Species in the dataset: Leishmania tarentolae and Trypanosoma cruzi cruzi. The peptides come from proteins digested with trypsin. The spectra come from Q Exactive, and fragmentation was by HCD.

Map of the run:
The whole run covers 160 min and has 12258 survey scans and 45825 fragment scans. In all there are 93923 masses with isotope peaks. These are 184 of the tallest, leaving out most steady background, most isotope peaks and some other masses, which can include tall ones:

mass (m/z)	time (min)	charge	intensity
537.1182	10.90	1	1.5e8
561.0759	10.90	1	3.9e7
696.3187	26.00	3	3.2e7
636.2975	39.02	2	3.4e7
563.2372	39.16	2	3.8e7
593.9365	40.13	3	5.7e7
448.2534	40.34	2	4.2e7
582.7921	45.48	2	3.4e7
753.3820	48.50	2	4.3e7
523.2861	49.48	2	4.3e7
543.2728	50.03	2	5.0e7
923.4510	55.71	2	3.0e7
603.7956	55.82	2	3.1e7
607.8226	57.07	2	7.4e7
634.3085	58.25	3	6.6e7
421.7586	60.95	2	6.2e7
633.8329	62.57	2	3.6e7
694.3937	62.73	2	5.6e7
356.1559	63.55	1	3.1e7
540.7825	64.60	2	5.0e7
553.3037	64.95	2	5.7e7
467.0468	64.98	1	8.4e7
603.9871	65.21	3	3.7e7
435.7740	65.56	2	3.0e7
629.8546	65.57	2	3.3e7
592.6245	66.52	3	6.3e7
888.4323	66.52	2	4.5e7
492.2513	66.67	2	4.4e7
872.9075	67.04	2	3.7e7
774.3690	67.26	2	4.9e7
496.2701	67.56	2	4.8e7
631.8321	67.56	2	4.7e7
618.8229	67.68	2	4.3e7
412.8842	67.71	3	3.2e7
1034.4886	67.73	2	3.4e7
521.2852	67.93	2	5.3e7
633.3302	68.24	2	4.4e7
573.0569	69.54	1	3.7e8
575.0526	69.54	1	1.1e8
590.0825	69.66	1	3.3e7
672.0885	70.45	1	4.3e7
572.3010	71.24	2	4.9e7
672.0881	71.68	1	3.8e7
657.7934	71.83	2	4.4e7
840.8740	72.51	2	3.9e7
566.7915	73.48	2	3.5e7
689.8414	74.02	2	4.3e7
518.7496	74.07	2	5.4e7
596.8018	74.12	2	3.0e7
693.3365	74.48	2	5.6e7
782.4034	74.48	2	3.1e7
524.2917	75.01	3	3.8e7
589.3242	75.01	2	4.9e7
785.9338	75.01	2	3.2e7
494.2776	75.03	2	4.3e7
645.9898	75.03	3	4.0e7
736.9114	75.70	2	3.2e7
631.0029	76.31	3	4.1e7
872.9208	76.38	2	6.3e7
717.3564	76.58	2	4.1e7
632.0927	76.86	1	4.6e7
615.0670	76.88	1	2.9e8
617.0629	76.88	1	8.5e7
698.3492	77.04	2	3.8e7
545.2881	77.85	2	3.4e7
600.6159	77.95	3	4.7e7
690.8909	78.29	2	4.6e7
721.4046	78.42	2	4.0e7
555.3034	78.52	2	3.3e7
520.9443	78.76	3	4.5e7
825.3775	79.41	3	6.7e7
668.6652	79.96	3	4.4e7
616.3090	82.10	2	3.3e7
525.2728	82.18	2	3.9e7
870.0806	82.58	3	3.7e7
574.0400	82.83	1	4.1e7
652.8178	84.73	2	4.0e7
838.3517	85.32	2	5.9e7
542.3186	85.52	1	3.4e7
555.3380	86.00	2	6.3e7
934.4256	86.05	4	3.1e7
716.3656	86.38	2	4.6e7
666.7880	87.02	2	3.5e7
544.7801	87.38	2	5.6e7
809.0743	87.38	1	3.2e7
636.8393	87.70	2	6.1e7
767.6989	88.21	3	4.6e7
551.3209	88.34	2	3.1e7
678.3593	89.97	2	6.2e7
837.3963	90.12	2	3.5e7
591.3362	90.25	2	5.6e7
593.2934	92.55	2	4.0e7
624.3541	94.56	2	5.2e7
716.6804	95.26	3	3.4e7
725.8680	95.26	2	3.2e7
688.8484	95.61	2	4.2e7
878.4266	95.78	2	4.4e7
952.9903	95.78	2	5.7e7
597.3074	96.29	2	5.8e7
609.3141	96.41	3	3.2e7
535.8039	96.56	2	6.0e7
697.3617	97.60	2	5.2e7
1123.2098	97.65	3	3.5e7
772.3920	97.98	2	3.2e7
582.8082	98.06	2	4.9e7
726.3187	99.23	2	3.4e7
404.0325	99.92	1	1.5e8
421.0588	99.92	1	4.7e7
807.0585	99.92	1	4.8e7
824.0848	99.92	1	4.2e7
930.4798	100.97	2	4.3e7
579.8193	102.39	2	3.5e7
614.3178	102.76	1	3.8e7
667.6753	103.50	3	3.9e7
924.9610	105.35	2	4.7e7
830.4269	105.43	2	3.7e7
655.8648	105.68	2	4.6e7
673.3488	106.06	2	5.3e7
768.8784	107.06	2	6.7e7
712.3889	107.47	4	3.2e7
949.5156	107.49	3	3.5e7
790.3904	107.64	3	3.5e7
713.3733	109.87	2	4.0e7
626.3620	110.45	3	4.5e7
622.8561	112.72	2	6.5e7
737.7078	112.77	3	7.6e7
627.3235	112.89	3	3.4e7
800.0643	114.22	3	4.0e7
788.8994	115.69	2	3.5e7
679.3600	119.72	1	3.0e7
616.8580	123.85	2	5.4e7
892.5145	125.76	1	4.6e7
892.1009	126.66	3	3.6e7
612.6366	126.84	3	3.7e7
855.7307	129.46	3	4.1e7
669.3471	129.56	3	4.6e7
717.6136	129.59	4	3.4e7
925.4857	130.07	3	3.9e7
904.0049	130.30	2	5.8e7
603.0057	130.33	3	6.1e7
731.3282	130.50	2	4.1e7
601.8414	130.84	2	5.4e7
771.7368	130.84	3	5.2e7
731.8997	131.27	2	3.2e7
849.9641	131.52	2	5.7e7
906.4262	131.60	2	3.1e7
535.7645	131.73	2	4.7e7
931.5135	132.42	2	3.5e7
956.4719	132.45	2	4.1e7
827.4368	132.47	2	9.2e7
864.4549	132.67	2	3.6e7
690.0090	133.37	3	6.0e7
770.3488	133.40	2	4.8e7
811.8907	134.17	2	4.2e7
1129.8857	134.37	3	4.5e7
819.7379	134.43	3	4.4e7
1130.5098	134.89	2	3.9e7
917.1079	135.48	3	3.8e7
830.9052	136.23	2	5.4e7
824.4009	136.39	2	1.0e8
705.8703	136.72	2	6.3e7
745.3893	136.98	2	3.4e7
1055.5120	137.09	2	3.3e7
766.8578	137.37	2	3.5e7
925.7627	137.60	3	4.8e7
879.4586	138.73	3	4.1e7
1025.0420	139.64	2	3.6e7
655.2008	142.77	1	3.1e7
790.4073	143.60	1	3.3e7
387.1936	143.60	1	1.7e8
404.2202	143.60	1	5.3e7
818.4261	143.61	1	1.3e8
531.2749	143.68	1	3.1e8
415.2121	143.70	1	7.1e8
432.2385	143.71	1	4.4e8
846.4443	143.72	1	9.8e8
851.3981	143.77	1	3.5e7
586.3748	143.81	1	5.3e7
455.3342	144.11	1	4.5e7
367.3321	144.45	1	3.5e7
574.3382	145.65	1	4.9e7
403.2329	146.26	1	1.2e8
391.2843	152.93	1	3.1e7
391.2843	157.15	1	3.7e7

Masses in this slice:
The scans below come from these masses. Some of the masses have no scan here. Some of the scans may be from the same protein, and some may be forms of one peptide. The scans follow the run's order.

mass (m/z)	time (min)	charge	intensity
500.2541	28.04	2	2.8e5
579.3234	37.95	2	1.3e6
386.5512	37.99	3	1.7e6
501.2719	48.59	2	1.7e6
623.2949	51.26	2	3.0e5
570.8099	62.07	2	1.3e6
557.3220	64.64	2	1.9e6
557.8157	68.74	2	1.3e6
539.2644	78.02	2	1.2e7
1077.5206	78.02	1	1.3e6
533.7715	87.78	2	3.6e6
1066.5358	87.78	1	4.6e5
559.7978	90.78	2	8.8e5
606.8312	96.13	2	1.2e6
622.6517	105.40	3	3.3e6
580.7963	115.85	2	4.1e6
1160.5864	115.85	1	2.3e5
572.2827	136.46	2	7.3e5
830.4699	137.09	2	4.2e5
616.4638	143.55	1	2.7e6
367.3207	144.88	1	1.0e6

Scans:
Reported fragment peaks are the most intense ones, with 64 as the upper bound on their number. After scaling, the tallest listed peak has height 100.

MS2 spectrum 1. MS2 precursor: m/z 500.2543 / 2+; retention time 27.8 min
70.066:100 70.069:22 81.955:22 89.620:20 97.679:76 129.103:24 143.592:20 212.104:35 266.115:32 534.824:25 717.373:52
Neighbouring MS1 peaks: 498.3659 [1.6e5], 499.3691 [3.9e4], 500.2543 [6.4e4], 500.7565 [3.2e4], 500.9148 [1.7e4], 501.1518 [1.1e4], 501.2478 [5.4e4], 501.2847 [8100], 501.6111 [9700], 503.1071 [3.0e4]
Rank 1: NPAIYHER - highly likely, 90%
Peak assignments: 70.066 = P immonium; 212.104 = b2+; 266.115 = b3-NH3+; 717.373 = y5+

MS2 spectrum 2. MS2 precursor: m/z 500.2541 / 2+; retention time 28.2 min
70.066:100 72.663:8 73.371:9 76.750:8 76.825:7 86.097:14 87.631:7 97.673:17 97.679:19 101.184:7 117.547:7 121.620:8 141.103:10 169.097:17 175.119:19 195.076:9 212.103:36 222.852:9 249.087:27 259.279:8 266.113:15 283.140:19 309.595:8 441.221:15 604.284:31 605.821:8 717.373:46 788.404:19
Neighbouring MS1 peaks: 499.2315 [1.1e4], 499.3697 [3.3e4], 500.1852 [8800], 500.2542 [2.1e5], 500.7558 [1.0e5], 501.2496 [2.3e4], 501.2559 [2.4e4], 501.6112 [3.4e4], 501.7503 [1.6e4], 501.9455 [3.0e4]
Rank 1: NPAIYHER - almost certain, 99%
Peak assignments: 70.066 = P immonium; 86.097 = L/I immonium; 141.103 = internal PA-CO; 169.097 = internal PA; 175.119 = y1+; 195.076 = b2-NH3+; 212.103 = b2+; 266.113 = b3-NH3+; 283.140 = b3+; 441.221 = y3+; 604.284 = y4+; 717.373 = y5+; 788.404 = y6+

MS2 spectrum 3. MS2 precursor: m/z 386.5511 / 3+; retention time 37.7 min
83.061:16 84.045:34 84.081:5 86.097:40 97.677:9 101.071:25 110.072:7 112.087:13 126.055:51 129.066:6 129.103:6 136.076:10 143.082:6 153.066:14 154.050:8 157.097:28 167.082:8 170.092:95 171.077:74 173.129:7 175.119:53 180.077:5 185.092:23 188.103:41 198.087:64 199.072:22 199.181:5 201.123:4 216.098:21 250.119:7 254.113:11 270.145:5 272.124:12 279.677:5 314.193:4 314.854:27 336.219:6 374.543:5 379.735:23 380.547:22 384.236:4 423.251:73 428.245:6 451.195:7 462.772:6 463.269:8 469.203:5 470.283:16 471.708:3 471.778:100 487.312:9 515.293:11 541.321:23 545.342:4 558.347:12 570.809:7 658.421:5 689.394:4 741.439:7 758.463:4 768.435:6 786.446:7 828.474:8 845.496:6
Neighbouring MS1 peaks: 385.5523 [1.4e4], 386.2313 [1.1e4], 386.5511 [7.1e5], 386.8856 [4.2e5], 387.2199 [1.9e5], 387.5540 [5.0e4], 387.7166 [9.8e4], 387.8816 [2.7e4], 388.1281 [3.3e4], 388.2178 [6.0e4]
Rank 1: QSPSSLAGVRR - almost certain, 99%
Peak assignments: 84.045 = Q-NH3 immonium; 86.097 = L/I immonium; 101.071 = a1+; 112.087 = R-NH3 immonium; 129.066 = internal AG; 129.103 = internal GV-CO; 157.097 = internal GV; 167.082 = internal SP-H2O; 173.129 = internal SL-CO; 175.119 = y1+; 185.092 = internal SP; 188.103 = a2+; 198.087 = b2-H2O+; 199.072 = b2-NH3+; 201.123 = internal SL; 216.098 = b2+; 254.113 = internal SPS-H2O; 272.124 = internal SPS; 279.677 = y5++; 314.193 = y2-NH3+; 314.854 = y9+++; 336.219 = y6++; 379.735 = y7++; 380.547 = p-H2O+++; 384.236 = internal AGVR; 423.251 = y8++; 462.772 = y9-H2O++; 463.269 = y9-NH3++; 469.203 = b5-H2O+; 470.283 = y4-NH3+; 471.778 = y9++; 487.312 = y4+; 515.293 = y10++; 541.321 = y5-NH3+; 558.347 = y5+; 741.439 = y7-NH3+; 758.463 = y7+; 828.474 = y8-NH3+; 845.496 = y8+

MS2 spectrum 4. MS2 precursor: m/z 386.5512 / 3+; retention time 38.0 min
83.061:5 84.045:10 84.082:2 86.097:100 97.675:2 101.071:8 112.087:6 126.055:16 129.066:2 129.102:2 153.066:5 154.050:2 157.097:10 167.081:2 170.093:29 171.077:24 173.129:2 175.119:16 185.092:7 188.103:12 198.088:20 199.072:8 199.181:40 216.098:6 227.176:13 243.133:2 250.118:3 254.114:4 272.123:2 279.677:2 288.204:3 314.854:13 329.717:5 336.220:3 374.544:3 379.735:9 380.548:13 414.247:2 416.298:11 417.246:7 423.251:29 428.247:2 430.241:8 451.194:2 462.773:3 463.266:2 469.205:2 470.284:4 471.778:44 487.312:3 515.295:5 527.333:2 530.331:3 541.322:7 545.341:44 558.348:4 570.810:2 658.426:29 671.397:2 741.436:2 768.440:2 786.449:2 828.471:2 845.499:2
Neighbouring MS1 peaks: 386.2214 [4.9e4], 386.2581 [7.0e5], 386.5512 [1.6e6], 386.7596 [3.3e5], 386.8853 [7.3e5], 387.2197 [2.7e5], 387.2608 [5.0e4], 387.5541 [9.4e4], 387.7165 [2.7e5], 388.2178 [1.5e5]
Same precursor as scan 3 and at about the same time. The peaks in common include that scan's y5++, y6++, y7++, y8+, y8++, y9++, y9+++ and y10++.
Rank 1: QSPSSLAGVRR - almost certain, 99%
Peak assignments: 84.045 = Q-NH3 immonium; 86.097 = L/I immonium; 101.071 = a1+; 112.087 = R-NH3 immonium; 129.066 = internal AG; 129.102 = internal GV-CO; 157.097 = internal GV; 167.081 = internal SP-H2O; 175.119 = y1+; 185.092 = internal SP; 188.103 = a2+; 198.088 = b2-H2O+; 199.072 = b2-NH3+; 216.098 = b2+; 254.114 = internal SPS-H2O; 272.123 = internal SPS; 279.677 = y5++; 314.854 = y9+++; 336.220 = y6++; 379.735 = y7++; 380.548 = p-H2O+++; 414.247 = y8-H2O++; 423.251 = y8++; 462.773 = y9-H2O++; 463.266 = y9-NH3++; 469.205 = b5-H2O+; 470.284 = y4-NH3+; 471.778 = y9++; 487.312 = y4+; 515.295 = y10++; 541.322 = y5-NH3+; 558.348 = y5+; 741.436 = y7-NH3+; 828.471 = y8-NH3+; 845.499 = y8+

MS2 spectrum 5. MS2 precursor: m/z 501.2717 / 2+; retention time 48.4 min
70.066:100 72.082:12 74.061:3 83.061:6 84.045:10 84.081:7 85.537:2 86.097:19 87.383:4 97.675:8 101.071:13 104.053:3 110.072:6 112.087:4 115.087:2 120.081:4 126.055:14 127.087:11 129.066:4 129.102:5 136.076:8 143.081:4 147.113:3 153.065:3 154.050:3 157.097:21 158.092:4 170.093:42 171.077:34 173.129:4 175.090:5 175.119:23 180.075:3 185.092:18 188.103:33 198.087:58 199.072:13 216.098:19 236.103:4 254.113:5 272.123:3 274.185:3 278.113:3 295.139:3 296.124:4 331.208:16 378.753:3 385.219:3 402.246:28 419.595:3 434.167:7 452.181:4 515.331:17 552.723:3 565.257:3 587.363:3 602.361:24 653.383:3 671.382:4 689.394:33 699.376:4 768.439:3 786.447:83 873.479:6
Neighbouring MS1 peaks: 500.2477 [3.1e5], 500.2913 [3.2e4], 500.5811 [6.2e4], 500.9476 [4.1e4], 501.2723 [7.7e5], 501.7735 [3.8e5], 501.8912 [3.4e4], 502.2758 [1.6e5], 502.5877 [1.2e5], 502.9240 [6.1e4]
Against scan 3, this peptide measures about 156.10 Da lighter. Recurring here: that scan's b2+ and y1+. Moved by the same mass: that scan's y4+ to 331.208 (y3+ here), y5+ to 402.246 (y4+ here), y7+ to 602.361 (y6+ here), y8+ to 689.394 (y7+ here).
Rank 1: QSPSSLAGVR - almost certain, 99%
Peak assignments: 70.066 = P immonium; 72.082 = V immonium; 84.045 = Q-NH3 immonium; 86.097 = L/I immonium; 101.071 = a1+; 112.087 = R-NH3 immonium; 129.066 = internal AG; 129.102 = internal GV-CO; 157.097 = internal GV; 158.092 = y1-NH3+; 175.119 = y1+; 185.092 = internal SP; 188.103 = a2+; 198.087 = b2-H2O+; 199.072 = b2-NH3+; 216.098 = b2+; 254.113 = internal SPS-H2O; 272.123 = internal SPS; 274.185 = y2+; 295.139 = b3-H2O+; 296.124 = b3-NH3+; 331.208 = y3+; 385.219 = y4-NH3+; 402.246 = y4+; 515.331 = y5+; 602.361 = y6+; 671.382 = y7-H2O+; 689.394 = y7+; 768.439 = y8-H2O+; 786.447 = y8+; 873.479 = y9+

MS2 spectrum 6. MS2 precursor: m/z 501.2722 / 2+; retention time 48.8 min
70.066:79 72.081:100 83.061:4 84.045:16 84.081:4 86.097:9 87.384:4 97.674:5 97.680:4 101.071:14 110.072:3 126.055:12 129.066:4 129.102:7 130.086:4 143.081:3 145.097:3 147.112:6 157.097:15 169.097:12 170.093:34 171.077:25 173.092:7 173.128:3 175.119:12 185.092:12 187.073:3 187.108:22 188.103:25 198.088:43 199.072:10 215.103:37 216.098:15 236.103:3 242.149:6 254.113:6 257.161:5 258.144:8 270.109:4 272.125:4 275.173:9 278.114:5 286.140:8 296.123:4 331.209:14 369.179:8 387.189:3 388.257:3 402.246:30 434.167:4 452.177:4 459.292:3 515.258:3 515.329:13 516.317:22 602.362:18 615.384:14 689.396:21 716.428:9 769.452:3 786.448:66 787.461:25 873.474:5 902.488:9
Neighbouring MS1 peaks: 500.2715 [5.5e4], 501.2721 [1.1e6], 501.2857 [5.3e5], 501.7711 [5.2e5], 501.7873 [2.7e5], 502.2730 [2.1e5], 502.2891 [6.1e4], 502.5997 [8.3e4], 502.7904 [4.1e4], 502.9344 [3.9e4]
The same precursor as scan 5 and at about the same time. The peaks in common include that scan's y1+, y3+, y4+, y5+, y6+, y7+, y8+ and y9+.
Rank 1: QSPSSLAGVR - almost certain, 99%
Peak assignments: 70.066 = P immonium; 72.081 = V immonium; 84.045 = Q-NH3 immonium; 86.097 = L/I immonium; 101.071 = a1+; 129.066 = internal AG; 129.102 = internal GV-CO; 157.097 = internal GV; 175.119 = y1+; 185.092 = internal SP; 188.103 = a2+; 198.088 = b2-H2O+; 199.072 = b2-NH3+; 216.098 = b2+; 242.149 = internal LAG; 254.113 = internal SPS-H2O; 257.161 = y2-NH3+; 272.125 = internal SPS; 296.123 = b3-NH3+; 331.209 = y3+; 402.246 = y4+; 515.329 = y5+; 602.362 = y6+; 689.396 = y7+; 786.448 = y8+; 873.474 = y9+
Looks chimeric with: VDATVGAIQK/2 at m/z 501.29, with 147.112 = y1+; 215.103 = b2+; 275.173 = y2+; 286.140 = b3+; 387.189 = b4+; 388.257 = y3+; 459.292 = y4+; 516.317 = y5+; 615.384 = y6+; 716.428 = y7+

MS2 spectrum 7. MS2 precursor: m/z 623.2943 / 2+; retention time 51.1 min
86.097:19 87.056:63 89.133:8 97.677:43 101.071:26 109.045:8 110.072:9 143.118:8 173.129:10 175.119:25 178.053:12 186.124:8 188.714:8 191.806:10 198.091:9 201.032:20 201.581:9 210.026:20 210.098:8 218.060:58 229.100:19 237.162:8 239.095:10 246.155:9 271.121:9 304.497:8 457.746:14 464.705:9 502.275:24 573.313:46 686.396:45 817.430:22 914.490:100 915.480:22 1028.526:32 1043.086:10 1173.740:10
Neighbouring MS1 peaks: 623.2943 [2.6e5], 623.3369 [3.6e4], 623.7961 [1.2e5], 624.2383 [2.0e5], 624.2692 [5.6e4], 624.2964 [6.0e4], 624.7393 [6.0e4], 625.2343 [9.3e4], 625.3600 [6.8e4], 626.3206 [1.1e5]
Rank 1: GC[Carbamidomethyl]NPMLAQQAR - almost certain, 99%
Peak assignments: 86.097 = L/I immonium; 87.056 = N immonium; 101.071 = Q immonium; 175.119 = y1+; 218.060 = b2+; 229.100 = internal PM; 246.155 = y2+; 457.746 = y8++; 502.275 = y4+; 573.313 = y5+; 686.396 = y6+; 817.430 = y7+; 914.490 = y8+; 1028.526 = y9+

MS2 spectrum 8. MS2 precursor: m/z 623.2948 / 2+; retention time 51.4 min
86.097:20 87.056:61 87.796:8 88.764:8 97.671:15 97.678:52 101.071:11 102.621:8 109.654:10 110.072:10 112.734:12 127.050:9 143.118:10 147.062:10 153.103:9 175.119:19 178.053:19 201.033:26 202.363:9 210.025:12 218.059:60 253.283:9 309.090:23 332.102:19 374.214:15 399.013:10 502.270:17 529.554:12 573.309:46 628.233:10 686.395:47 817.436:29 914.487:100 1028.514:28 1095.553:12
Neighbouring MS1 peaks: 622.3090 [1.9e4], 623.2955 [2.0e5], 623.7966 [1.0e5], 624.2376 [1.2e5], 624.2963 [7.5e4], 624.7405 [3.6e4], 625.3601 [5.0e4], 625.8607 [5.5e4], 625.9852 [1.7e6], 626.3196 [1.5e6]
The same precursor as scan 7 and at about the same time. Shared peaks include that scan's b2+, y1+, y4+, y5+, y6+, y7+ and y8+.
Rank 1: GC[Carbamidomethyl]NPMLAQQAR - almost certain, 99%
Peak assignments: 86.097 = L/I immonium; 87.056 = N immonium; 101.071 = Q immonium; 175.119 = y1+; 218.059 = b2+; 332.102 = b3+; 374.214 = y3+; 502.270 = y4+; 573.309 = y5+; 686.395 = y6+; 817.436 = y7+; 914.487 = y8+

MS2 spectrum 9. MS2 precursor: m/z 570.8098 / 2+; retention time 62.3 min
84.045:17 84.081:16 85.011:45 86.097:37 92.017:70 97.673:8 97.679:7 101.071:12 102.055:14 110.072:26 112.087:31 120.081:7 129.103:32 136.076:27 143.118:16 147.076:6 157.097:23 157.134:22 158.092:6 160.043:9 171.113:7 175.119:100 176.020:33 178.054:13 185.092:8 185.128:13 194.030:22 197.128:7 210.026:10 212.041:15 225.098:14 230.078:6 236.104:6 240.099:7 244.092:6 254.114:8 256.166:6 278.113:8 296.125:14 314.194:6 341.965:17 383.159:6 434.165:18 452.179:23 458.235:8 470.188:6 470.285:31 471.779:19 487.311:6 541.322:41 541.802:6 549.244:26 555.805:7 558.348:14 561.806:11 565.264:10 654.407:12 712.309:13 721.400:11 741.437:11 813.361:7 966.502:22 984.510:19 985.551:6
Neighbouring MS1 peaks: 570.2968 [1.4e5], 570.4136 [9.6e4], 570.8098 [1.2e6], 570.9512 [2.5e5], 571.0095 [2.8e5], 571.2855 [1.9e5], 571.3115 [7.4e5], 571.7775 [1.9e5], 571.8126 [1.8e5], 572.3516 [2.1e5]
Against scan 3, this peptide measures about 17.03 Da lighter. Recurring here: scan 3's y1+, y4+, y5+ and y9++.
Rank 1: [Gln->pyro-Glu]-QSPSSLAGVRR - almost certain, 99%
Peak assignments: 84.045 = a1+; 86.097 = L/I immonium; 101.071 = Q immonium; 112.087 = R-NH3 immonium; 158.092 = y1-NH3+; 175.119 = y1+; 278.113 = b3-H2O+; 296.125 = b3+; 314.194 = y2-NH3+; 383.159 = b4+; 452.179 = b5-H2O+; 470.188 = b5+; 470.285 = y4-NH3+; 471.779 = y9++; 487.311 = y4+; 541.322 = y5-NH3+; 558.348 = y5+; 561.806 = p-H2O++; 565.264 = b6-H2O+; 654.407 = y6-NH3+; 741.437 = y7-NH3+; 966.502 = b10+

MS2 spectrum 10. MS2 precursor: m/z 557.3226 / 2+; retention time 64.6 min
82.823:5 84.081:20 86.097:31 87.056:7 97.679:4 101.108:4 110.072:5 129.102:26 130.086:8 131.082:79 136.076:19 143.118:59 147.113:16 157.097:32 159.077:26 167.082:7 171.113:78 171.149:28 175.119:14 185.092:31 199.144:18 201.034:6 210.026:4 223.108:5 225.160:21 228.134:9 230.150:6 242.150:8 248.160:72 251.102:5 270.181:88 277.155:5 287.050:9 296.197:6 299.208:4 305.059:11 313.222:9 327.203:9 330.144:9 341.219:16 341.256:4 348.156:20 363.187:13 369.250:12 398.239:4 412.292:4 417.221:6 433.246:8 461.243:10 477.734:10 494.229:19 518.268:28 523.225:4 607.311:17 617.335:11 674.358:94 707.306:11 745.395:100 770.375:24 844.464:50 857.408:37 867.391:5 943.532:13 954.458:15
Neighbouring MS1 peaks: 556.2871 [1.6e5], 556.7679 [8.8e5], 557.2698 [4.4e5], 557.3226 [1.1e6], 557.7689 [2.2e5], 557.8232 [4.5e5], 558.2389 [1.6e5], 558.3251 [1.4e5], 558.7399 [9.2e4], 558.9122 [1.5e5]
Rank 1: GIVVAGVTNGAR - almost certain, 99%
Peak assignments: 86.097 = L/I immonium; 87.056 = N immonium; 129.102 = internal GV-CO; 143.118 = a2+; 157.097 = internal GV; 171.113 = b2+; 171.149 = internal VV-CO; 175.119 = y1+; 199.144 = internal VV; 228.134 = internal VAG; 270.181 = b3+; 327.203 = internal VVAG; 341.256 = a4+; 369.250 = b4+; 417.221 = y4+; 518.268 = y5+; 617.335 = y6+; 674.358 = y7+; 745.395 = y8+; 844.464 = y9+; 943.532 = y10+
Looks chimeric with: SAPSYIMDTK/2 at m/z 556.77, with 147.113 = y1+; 159.077 = b2+; 248.160 = y2+; 363.187 = y3+; 494.229 = y4+; 607.311 = y5+; 770.375 = y6+; 857.408 = y7+; 954.458 = y8+

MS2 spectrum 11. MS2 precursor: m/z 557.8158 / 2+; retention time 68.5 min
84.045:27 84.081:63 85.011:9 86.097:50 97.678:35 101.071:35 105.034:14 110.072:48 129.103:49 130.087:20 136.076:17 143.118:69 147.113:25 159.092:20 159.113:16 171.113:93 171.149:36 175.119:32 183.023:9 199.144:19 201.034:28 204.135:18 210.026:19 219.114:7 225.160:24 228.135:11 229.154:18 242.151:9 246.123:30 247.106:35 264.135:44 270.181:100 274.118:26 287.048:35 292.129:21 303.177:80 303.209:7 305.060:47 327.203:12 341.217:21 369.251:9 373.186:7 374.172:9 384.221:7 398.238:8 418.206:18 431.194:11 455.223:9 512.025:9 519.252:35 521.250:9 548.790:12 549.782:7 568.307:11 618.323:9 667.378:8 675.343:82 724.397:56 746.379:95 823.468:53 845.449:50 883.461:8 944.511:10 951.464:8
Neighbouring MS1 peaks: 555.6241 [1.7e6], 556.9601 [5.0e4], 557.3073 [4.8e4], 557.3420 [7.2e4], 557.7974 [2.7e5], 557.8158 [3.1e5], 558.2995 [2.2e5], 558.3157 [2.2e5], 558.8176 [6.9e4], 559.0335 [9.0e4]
Relative to scan 10, the neutral mass is about 0.99 Da heavier. Shared peaks include that scan's b2+, b3+, b4+ and y1+. Shifted by that mass: scan 10's y4+ to 418.206, y5+ to 519.252, y6+ to 618.323, y7+ to 675.343, y8+ to 746.379.
Rank 1: GIVVAGVTN[Deamidated]GAR - almost certain, 99%
Peak assignments: 86.097 = L/I immonium; 143.118 = a2+; 171.113 = b2+; 171.149 = internal VV-CO; 175.119 = y1+; 199.144 = internal VV; 228.135 = internal VAG; 270.181 = b3+; 303.177 = y3+; 327.203 = internal VVAG; 369.251 = b4+; 418.206 = y4+; 519.252 = y5+; 618.323 = y6+; 675.343 = y7+; 746.379 = y8+; 845.449 = y9+; 944.511 = y10+

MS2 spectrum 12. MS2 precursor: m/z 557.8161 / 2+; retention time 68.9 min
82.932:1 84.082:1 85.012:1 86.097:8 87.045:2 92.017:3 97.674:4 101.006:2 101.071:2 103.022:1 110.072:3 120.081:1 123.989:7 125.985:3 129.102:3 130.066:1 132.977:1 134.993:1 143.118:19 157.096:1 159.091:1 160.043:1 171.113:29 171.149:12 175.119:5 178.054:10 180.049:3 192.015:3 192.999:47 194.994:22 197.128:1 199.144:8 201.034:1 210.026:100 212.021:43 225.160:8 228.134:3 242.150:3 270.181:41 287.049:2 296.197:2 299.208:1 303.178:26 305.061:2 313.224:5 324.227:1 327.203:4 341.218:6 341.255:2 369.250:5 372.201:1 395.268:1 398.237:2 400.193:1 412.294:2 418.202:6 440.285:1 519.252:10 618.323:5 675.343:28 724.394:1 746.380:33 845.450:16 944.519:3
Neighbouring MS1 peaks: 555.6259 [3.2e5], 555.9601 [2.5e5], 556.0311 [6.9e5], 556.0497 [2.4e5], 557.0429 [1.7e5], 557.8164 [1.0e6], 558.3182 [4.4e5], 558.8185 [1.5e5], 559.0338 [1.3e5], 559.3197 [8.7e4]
Same precursor as scan 11 and at about the same time. The peaks in common include scan 11's y3+, y4+, y5+, y6+, y7+, y8+, y9+ and y10+.
Rank 1: GIVVAGVTN[Deamidated]GAR - almost certain, 99%
Peak assignments: 86.097 = L/I immonium; 129.102 = internal GV-CO; 143.118 = a2+; 157.096 = internal GV; 171.113 = b2+; 171.149 = internal VV-CO; 175.119 = y1+; 199.144 = internal VV; 228.134 = internal VAG; 270.181 = b3+; 303.178 = y3+; 327.203 = internal VVAG; 341.255 = a4+; 369.250 = b4+; 400.193 = y4-H2O+; 412.294 = a5+; 418.202 = y4+; 440.285 = b5+; 519.252 = y5+; 618.323 = y6+; 675.343 = y7+; 746.380 = y8+; 845.450 = y9+; 944.519 = y10+

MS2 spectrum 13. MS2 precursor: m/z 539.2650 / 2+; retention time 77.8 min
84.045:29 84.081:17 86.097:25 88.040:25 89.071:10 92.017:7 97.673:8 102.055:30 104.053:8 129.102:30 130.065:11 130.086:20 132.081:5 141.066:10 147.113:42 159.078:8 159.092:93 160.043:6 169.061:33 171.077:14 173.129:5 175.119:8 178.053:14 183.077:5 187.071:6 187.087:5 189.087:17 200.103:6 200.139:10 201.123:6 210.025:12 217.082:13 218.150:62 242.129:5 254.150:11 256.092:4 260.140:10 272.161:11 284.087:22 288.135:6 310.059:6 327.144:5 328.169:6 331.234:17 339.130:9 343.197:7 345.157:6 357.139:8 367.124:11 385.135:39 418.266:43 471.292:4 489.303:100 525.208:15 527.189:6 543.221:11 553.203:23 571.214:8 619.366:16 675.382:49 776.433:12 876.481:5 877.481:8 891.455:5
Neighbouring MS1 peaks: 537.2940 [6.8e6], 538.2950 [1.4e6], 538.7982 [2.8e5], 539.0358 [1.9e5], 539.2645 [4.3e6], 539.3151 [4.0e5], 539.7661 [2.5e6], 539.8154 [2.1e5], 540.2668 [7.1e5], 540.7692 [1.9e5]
Rank 1: EGDTVGVSWK - highly likely, 90%
Peak assignments: 84.045 = E-H2O immonium; 84.081 = K-NH3 immonium; 88.040 = D immonium; 102.055 = a1+; 129.102 = y1-H2O+; 130.086 = y1-NH3+; 147.113 = y1+; 159.078 = a2+; 159.092 = W immonium; 169.061 = b2-H2O+; 187.071 = b2+; 284.087 = b3-H2O+; 343.197 = internal VGVS; 385.135 = b4-H2O+; 675.382 = y6+; 776.433 = y7+; 891.455 = y8+

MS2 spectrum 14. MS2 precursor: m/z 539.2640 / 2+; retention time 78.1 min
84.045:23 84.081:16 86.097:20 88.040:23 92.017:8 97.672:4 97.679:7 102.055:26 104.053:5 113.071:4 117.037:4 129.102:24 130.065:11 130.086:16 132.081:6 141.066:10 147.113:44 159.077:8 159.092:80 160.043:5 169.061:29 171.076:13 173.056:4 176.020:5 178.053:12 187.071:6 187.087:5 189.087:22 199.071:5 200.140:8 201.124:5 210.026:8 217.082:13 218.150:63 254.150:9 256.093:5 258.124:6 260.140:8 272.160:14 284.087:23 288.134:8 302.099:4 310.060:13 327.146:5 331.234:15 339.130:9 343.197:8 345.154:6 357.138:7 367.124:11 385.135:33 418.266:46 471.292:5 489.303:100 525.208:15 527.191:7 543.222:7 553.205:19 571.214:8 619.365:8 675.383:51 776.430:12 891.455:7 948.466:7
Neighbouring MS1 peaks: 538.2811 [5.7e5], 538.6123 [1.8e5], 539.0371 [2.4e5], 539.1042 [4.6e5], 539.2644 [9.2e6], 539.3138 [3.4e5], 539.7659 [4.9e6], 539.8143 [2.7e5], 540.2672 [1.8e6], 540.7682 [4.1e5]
Same precursor as scan 13 and at about the same time. Recurring here: scan 13's b2+, y1+, y6+, y7+ and y8+.
Rank 1: EGDTVGVSWK - almost certain, 99%
Peak assignments: 84.045 = E-H2O immonium; 84.081 = K-NH3 immonium; 88.040 = D immonium; 102.055 = a1+; 129.102 = y1-H2O+; 130.086 = y1-NH3+; 147.113 = y1+; 159.077 = a2+; 159.092 = W immonium; 169.061 = b2-H2O+; 187.071 = b2+; 284.087 = b3-H2O+; 302.099 = b3+; 343.197 = internal VGVS; 385.135 = b4-H2O+; 675.383 = y6+; 776.430 = y7+; 891.455 = y8+

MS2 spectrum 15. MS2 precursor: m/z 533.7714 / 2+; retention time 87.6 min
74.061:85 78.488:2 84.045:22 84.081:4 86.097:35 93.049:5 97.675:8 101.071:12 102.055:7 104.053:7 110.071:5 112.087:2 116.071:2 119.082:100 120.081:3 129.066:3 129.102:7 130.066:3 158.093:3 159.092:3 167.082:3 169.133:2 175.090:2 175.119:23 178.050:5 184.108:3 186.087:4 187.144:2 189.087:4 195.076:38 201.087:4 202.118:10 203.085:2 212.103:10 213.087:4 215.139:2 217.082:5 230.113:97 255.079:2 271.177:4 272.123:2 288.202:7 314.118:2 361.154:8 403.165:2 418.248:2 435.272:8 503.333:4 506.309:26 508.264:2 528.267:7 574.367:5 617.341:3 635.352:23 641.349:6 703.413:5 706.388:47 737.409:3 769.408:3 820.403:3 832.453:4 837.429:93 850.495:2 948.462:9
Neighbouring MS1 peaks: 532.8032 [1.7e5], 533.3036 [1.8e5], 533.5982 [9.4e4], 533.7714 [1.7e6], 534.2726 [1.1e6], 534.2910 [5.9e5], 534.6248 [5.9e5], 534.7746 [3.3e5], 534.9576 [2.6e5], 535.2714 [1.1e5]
Rank 1: TQMAEAFLR - almost certain, 99%
Peak assignments: 74.061 = a1+; 84.045 = E-H2O immonium; 86.097 = L/I immonium; 101.071 = Q immonium; 102.055 = E immonium; 104.053 = M immonium; 112.087 = R-NH3 immonium; 120.081 = F immonium; 158.093 = y1-NH3+; 175.090 = internal MA-CO; 175.119 = y1+; 201.087 = internal AE; 202.118 = a2+; 203.085 = internal MA; 212.103 = b2-H2O+; 213.087 = b2-NH3+; 230.113 = b2+; 271.177 = y2-NH3+; 272.123 = internal AEA; 288.202 = y2+; 361.154 = b3+; 403.165 = internal MAEA; 418.248 = y3-NH3+; 435.272 = y3+; 506.309 = y4+; 617.341 = y5-H2O+; 635.352 = y5+; 706.388 = y6+; 820.403 = y7-NH3+; 837.429 = y7+; 948.462 = y8-NH3+
Looks chimeric with: NRAWLQEEASKLR/3 at m/z 534.29, with 503.333 = y4+; 528.267 = b4+; 574.367 = y5+; 641.349 = b5+; 703.413 = y6+; 769.408 = b6+; 832.453 = y7+

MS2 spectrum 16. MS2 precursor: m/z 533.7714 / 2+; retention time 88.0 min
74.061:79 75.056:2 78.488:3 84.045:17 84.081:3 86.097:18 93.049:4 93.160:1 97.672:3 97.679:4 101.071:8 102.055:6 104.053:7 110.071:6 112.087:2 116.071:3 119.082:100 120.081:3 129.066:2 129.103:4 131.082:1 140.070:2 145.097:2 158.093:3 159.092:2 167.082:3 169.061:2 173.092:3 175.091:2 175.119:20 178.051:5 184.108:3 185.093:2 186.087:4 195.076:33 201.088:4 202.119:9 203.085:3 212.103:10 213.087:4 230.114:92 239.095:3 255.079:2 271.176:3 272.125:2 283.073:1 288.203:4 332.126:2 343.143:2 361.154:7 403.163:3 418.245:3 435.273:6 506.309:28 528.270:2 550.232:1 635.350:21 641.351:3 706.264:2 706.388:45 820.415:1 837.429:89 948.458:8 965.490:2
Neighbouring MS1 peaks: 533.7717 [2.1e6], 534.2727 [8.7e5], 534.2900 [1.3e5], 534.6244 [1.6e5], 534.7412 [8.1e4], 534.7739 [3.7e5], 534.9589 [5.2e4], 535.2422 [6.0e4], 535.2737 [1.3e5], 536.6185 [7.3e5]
Same precursor as scan 15 and at about the same time. The peaks in common include scan 15's b3+, y1+, y2+, y3+, y4+, y5+, y6+ and y7+.
Rank 1: TQMAEAFLR - almost certain, 99%
Peak assignments: 74.061 = a1+; 84.045 = E-H2O immonium; 86.097 = L/I immonium; 101.071 = Q immonium; 102.055 = E immonium; 104.053 = M immonium; 112.087 = R-NH3 immonium; 120.081 = F immonium; 158.093 = y1-NH3+; 173.092 = internal AE-CO; 175.091 = internal MA-CO; 175.119 = y1+; 201.088 = internal AE; 202.119 = a2+; 203.085 = internal MA; 212.103 = b2-H2O+; 213.087 = b2-NH3+; 230.114 = b2+; 271.176 = y2-NH3+; 272.125 = internal AEA; 288.203 = y2+; 332.126 = internal MAE; 343.143 = b3-H2O+; 361.154 = b3+; 403.163 = internal MAEA; 418.245 = y3-NH3+; 435.273 = y3+; 506.309 = y4+; 635.350 = y5+; 706.388 = y6+; 837.429 = y7+; 948.458 = y8-NH3+; 965.490 = y8+

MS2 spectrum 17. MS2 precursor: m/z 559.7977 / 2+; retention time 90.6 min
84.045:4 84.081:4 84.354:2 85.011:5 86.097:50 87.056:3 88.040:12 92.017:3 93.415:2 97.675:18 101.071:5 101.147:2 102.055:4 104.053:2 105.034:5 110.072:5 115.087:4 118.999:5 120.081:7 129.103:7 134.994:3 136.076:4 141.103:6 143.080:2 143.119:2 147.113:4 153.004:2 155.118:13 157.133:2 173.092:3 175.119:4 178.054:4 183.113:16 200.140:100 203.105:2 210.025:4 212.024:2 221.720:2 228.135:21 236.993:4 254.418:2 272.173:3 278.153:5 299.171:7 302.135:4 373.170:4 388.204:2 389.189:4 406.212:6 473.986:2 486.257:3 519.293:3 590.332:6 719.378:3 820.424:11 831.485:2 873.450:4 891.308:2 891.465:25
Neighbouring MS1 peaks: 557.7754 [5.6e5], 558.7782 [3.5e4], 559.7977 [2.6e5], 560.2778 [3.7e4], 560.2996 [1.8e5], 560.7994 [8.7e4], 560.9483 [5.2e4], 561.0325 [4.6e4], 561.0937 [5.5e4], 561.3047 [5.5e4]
Rank 1: NIATEALQMK - almost certain, 99%
Peak assignments: 84.045 = E-H2O immonium; 84.081 = K-NH3 immonium; 86.097 = L/I immonium; 87.056 = a1+; 101.071 = Q immonium; 102.055 = E immonium; 104.053 = M immonium; 129.103 = y1-H2O+; 147.113 = y1+; 173.092 = internal AT; 200.140 = a2+; 228.135 = b2+; 278.153 = y2+; 299.171 = b3+; 302.135 = internal ATE; 373.170 = internal ATEA; 388.204 = y3-H2O+; 389.189 = y3-NH3+; 406.212 = y3+; 519.293 = y4+; 590.332 = y5+; 719.378 = y6+; 820.424 = y7+; 873.450 = y8-H2O+; 891.465 = y8+

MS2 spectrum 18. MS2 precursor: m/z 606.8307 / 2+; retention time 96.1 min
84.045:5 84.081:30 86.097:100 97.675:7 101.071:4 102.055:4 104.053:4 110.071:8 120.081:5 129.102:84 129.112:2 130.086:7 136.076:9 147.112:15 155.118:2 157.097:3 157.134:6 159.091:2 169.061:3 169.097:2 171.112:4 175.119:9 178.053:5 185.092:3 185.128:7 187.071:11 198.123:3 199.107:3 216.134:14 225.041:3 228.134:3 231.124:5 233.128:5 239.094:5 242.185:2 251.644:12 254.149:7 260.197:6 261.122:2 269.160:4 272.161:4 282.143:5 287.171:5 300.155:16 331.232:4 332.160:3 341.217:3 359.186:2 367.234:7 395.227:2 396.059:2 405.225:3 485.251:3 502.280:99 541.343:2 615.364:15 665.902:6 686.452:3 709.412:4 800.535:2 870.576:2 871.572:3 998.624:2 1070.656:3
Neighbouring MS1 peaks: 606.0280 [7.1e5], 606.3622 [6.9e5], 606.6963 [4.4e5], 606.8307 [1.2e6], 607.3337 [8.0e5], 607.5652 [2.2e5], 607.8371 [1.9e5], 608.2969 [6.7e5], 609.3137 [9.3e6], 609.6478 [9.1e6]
Rank 1: no peptide assigned

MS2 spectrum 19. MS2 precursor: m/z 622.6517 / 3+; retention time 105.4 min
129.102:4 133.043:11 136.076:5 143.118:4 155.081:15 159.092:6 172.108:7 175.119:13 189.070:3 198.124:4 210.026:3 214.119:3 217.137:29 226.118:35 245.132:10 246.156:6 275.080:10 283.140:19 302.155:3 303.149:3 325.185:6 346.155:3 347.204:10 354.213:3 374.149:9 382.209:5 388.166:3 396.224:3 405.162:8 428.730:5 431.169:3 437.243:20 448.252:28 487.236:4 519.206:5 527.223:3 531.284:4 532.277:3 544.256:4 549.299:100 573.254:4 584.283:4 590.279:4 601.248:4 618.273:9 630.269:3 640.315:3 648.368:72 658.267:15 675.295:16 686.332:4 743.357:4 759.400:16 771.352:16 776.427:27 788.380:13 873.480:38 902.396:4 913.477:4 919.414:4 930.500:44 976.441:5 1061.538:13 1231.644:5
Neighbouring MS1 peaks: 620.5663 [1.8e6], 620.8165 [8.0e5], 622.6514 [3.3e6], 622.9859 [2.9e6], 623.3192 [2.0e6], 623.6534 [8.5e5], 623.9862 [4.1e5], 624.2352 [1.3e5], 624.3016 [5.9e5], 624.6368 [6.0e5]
Rank 1: no reliable match

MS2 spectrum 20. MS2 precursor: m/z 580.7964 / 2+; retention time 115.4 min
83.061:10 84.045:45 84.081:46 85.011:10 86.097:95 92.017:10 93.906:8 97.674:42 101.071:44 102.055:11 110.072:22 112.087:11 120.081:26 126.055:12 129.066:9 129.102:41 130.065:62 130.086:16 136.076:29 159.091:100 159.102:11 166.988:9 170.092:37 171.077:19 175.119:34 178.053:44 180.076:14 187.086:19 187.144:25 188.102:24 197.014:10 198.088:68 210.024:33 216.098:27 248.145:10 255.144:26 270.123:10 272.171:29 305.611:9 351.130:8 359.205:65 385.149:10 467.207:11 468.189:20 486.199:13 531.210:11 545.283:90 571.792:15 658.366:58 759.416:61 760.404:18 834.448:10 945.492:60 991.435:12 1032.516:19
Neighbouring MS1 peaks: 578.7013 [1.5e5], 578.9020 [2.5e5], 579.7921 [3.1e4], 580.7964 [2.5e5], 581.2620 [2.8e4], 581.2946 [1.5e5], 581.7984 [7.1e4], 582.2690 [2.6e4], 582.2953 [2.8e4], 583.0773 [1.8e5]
Rank 1: QSWTLWSPR - almost certain, 99%
Peak assignments: 84.045 = Q-NH3 immonium; 86.097 = L/I immonium; 101.071 = a1+; 112.087 = R-NH3 immonium; 159.091 = W immonium; 175.119 = y1+; 188.102 = a2+; 198.088 = b2-H2O+; 216.098 = b2+; 255.144 = y2-NH3+; 272.171 = y2+; 359.205 = y3+; 385.149 = b3-NH3+; 486.199 = b4-NH3+; 545.283 = y4+; 571.792 = p-H2O++; 658.366 = y5+; 759.416 = y6+; 945.492 = y7+; 1032.516 = y8+

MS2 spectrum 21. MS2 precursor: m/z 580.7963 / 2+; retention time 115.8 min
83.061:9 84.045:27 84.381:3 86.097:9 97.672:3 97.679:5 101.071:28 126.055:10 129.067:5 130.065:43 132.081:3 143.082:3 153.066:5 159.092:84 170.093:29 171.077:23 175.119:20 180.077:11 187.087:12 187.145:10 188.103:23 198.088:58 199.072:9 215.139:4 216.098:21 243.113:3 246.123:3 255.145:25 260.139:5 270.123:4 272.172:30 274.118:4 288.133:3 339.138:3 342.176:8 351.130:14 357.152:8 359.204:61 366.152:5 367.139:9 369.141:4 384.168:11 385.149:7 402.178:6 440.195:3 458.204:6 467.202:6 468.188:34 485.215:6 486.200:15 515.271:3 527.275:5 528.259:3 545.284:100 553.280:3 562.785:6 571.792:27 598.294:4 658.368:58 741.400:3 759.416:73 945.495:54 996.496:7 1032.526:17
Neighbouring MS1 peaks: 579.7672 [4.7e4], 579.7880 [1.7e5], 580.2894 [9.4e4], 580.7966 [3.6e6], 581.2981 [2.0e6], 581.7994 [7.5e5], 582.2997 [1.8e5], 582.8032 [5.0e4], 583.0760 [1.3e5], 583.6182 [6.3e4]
Same precursor as scan 20 and at about the same time. Shared peaks include scan 20's y1+, y2+, y3+, y4+, y5+, y6+, y7+ and y8+.
Rank 1: QSWTLWSPR - almost certain, 99%
Peak assignments: 84.045 = Q-NH3 immonium; 86.097 = L/I immonium; 101.071 = a1+; 159.092 = W immonium; 175.119 = y1+; 187.145 = internal TL-CO; 188.103 = a2+; 198.088 = b2-H2O+; 199.072 = b2-NH3+; 215.139 = internal TL; 216.098 = b2+; 246.123 = internal SW-CO; 255.145 = y2-NH3+; 260.139 = internal WT-CO; 270.123 = internal WT-H2O; 272.172 = y2+; 274.118 = internal SW; 288.133 = internal WT; 342.176 = y3-NH3+; 359.204 = y3+; 384.168 = b3-H2O+; 385.149 = b3-NH3+; 402.178 = b3+; 485.215 = b4-H2O+; 486.200 = b4-NH3+; 527.275 = y4-H2O+; 528.259 = y4-NH3+; 545.284 = y4+; 571.792 = p-H2O++; 598.294 = b5-H2O+; 658.368 = y5+; 741.400 = y6-H2O+; 759.416 = y6+; 945.495 = y7+; 1032.526 = y8+

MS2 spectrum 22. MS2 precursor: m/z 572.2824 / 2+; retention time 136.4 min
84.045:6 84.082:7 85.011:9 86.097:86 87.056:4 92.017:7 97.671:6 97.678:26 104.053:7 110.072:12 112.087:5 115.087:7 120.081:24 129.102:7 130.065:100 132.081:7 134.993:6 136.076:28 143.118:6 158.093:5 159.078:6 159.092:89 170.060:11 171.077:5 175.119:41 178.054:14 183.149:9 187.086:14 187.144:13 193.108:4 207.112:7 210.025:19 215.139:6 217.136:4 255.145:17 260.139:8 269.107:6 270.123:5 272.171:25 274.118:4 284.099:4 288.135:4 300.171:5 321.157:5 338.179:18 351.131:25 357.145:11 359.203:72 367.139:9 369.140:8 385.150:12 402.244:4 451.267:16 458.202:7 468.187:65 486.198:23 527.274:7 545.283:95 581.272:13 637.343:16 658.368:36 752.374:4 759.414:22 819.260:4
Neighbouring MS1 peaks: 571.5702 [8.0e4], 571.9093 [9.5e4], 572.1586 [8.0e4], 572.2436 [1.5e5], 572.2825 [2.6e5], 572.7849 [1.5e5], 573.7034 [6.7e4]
Against scan 21, this peptide measures about 17.03 Da lighter. Recurring here: scan 21's y1+, y2+, y3+, y4+, y5+ and y6+. Shifted by that mass: scan 21's b3+ to 385.150.
Rank 1: [Gln->pyro-Glu]-QSWTLWSPR - almost certain, 99%
Peak assignments: 84.045 = a1+; 86.097 = L/I immonium; 112.087 = R-NH3 immonium; 158.093 = y1-NH3+; 159.092 = W immonium; 171.077 = a2+; 175.119 = y1+; 187.144 = internal TL-CO; 215.139 = internal TL; 255.145 = y2-NH3+; 260.139 = internal WT-CO; 270.123 = internal WT-H2O; 272.171 = y2+; 274.118 = internal SW; 288.135 = internal WT; 300.171 = internal LW; 359.203 = y3+; 367.139 = b3-H2O+; 385.150 = b3+; 458.202 = a4+; 468.187 = b4-H2O+; 486.198 = b4+; 527.274 = y4-H2O+; 545.283 = y4+; 581.272 = b5-H2O+; 658.368 = y5+; 759.414 = y6+

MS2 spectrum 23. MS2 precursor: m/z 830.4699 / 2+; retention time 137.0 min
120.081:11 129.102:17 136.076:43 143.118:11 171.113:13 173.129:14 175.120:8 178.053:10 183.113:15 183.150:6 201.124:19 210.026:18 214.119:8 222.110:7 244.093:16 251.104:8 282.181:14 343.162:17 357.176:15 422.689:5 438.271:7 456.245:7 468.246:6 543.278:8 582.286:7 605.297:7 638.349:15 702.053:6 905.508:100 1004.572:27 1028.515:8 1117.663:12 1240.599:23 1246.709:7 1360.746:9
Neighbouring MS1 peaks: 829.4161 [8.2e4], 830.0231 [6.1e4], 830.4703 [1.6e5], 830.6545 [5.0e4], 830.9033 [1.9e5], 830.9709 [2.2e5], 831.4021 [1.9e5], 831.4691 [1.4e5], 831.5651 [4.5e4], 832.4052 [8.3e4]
Rank 1: VTVNELVPLINSFSK - almost certain, 99%
Peak assignments: 120.081 = F immonium; 129.102 = y1-H2O+; 173.129 = a2+; 183.113 = b2-H2O+; 201.124 = b2+; 214.119 = internal VN; 244.093 = internal NE; 282.181 = b3-H2O+; 343.162 = internal VNE; 357.176 = internal NEL; 438.271 = internal PLIN; 456.245 = internal VNEL; 468.246 = y4+; 543.278 = b5+; 582.286 = y5+; 638.349 = b6-H2O+; 905.508 = y8+; 1004.572 = y9+; 1117.663 = y10+; 1246.709 = y11+; 1360.746 = y12+

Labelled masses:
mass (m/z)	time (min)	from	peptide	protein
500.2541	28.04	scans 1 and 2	NPAIYHER	Phosphotyrosine protein phosphatase I domain-containing protein (A0A640K8P2)
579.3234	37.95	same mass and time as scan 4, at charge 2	QSPSSLAGVRR	Phosphotyrosine protein phosphatase I domain-containing protein (A0A640K8P2)
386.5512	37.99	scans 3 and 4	QSPSSLAGVRR	Phosphotyrosine protein phosphatase I domain-containing protein (A0A640K8P2)
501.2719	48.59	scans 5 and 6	QSPSSLAGVR	Phosphotyrosine protein phosphatase I domain-containing protein (A0A640K8P2)
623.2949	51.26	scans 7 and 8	GC[Carbamidomethyl]NPMLAQQAR	RNA-editing substrate-binding complex 6 protein domain-containing protein (A0A640K9I4)
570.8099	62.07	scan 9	[Gln->pyro-Glu]-QSPSSLAGVRR	Phosphotyrosine protein phosphatase I domain-containing protein (A0A640K8P2)
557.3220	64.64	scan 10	GIVVAGVTNGAR	Phosphotyrosine protein phosphatase I domain-containing protein (A0A640K8P2)
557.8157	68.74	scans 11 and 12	GIVVAGVTN[Deamidated]GAR	Phosphotyrosine protein phosphatase I domain-containing protein (A0A640K8P2)
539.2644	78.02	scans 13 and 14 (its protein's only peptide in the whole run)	EGDTVGVSWK	Uncharacterized protein (A0A7J6XWB6) (rests on one peptide)
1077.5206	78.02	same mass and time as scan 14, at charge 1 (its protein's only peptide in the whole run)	EGDTVGVSWK	Uncharacterized protein (A0A7J6XWB6) (rests on one peptide)
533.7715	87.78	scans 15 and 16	TQMAEAFLR	Phosphotyrosine protein phosphatase I domain-containing protein (A0A640K8P2)
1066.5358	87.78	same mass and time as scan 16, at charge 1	TQMAEAFLR	Phosphotyrosine protein phosphatase I domain-containing protein (A0A640K8P2)
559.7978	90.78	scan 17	NIATEALQMK	RNA-editing substrate-binding complex 6 protein domain-containing protein (A0A640K9I4)
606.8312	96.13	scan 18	no label	-
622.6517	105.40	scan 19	no label	-
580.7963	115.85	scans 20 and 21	QSWTLWSPR	Phosphotyrosine protein phosphatase I domain-containing protein (A0A640K8P2)
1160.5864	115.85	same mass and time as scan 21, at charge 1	QSWTLWSPR	Phosphotyrosine protein phosphatase I domain-containing protein (A0A640K8P2)
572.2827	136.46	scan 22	[Gln->pyro-Glu]-QSWTLWSPR	Phosphotyrosine protein phosphatase I domain-containing protein (A0A640K8P2)
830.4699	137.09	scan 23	VTVNELVPLINSFSK	RNA-editing substrate-binding complex 6 protein domain-containing protein (A0A640K9I4)
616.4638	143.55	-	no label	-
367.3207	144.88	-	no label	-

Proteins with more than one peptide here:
- Scans 1, 2, 3, 4, 5, 6, 9, 10, 11, 12, 15, 16, 20, 21 and 22: 6 peptides of Phosphotyrosine protein phosphatase I domain-containing protein (LtaPh_0102000, A0A640K8P2). These scans cover residues 79-99, 137-147 and 225-241 of its 339 residues.
- Scans 7, 8, 17 and 23: 3 peptides of RNA-editing substrate-binding complex 6 protein domain-containing protein (LtaPh_0809100, A0A640K9I4). These scans cover residues 106-115, 122-132 and 297-311 of its 555 residues.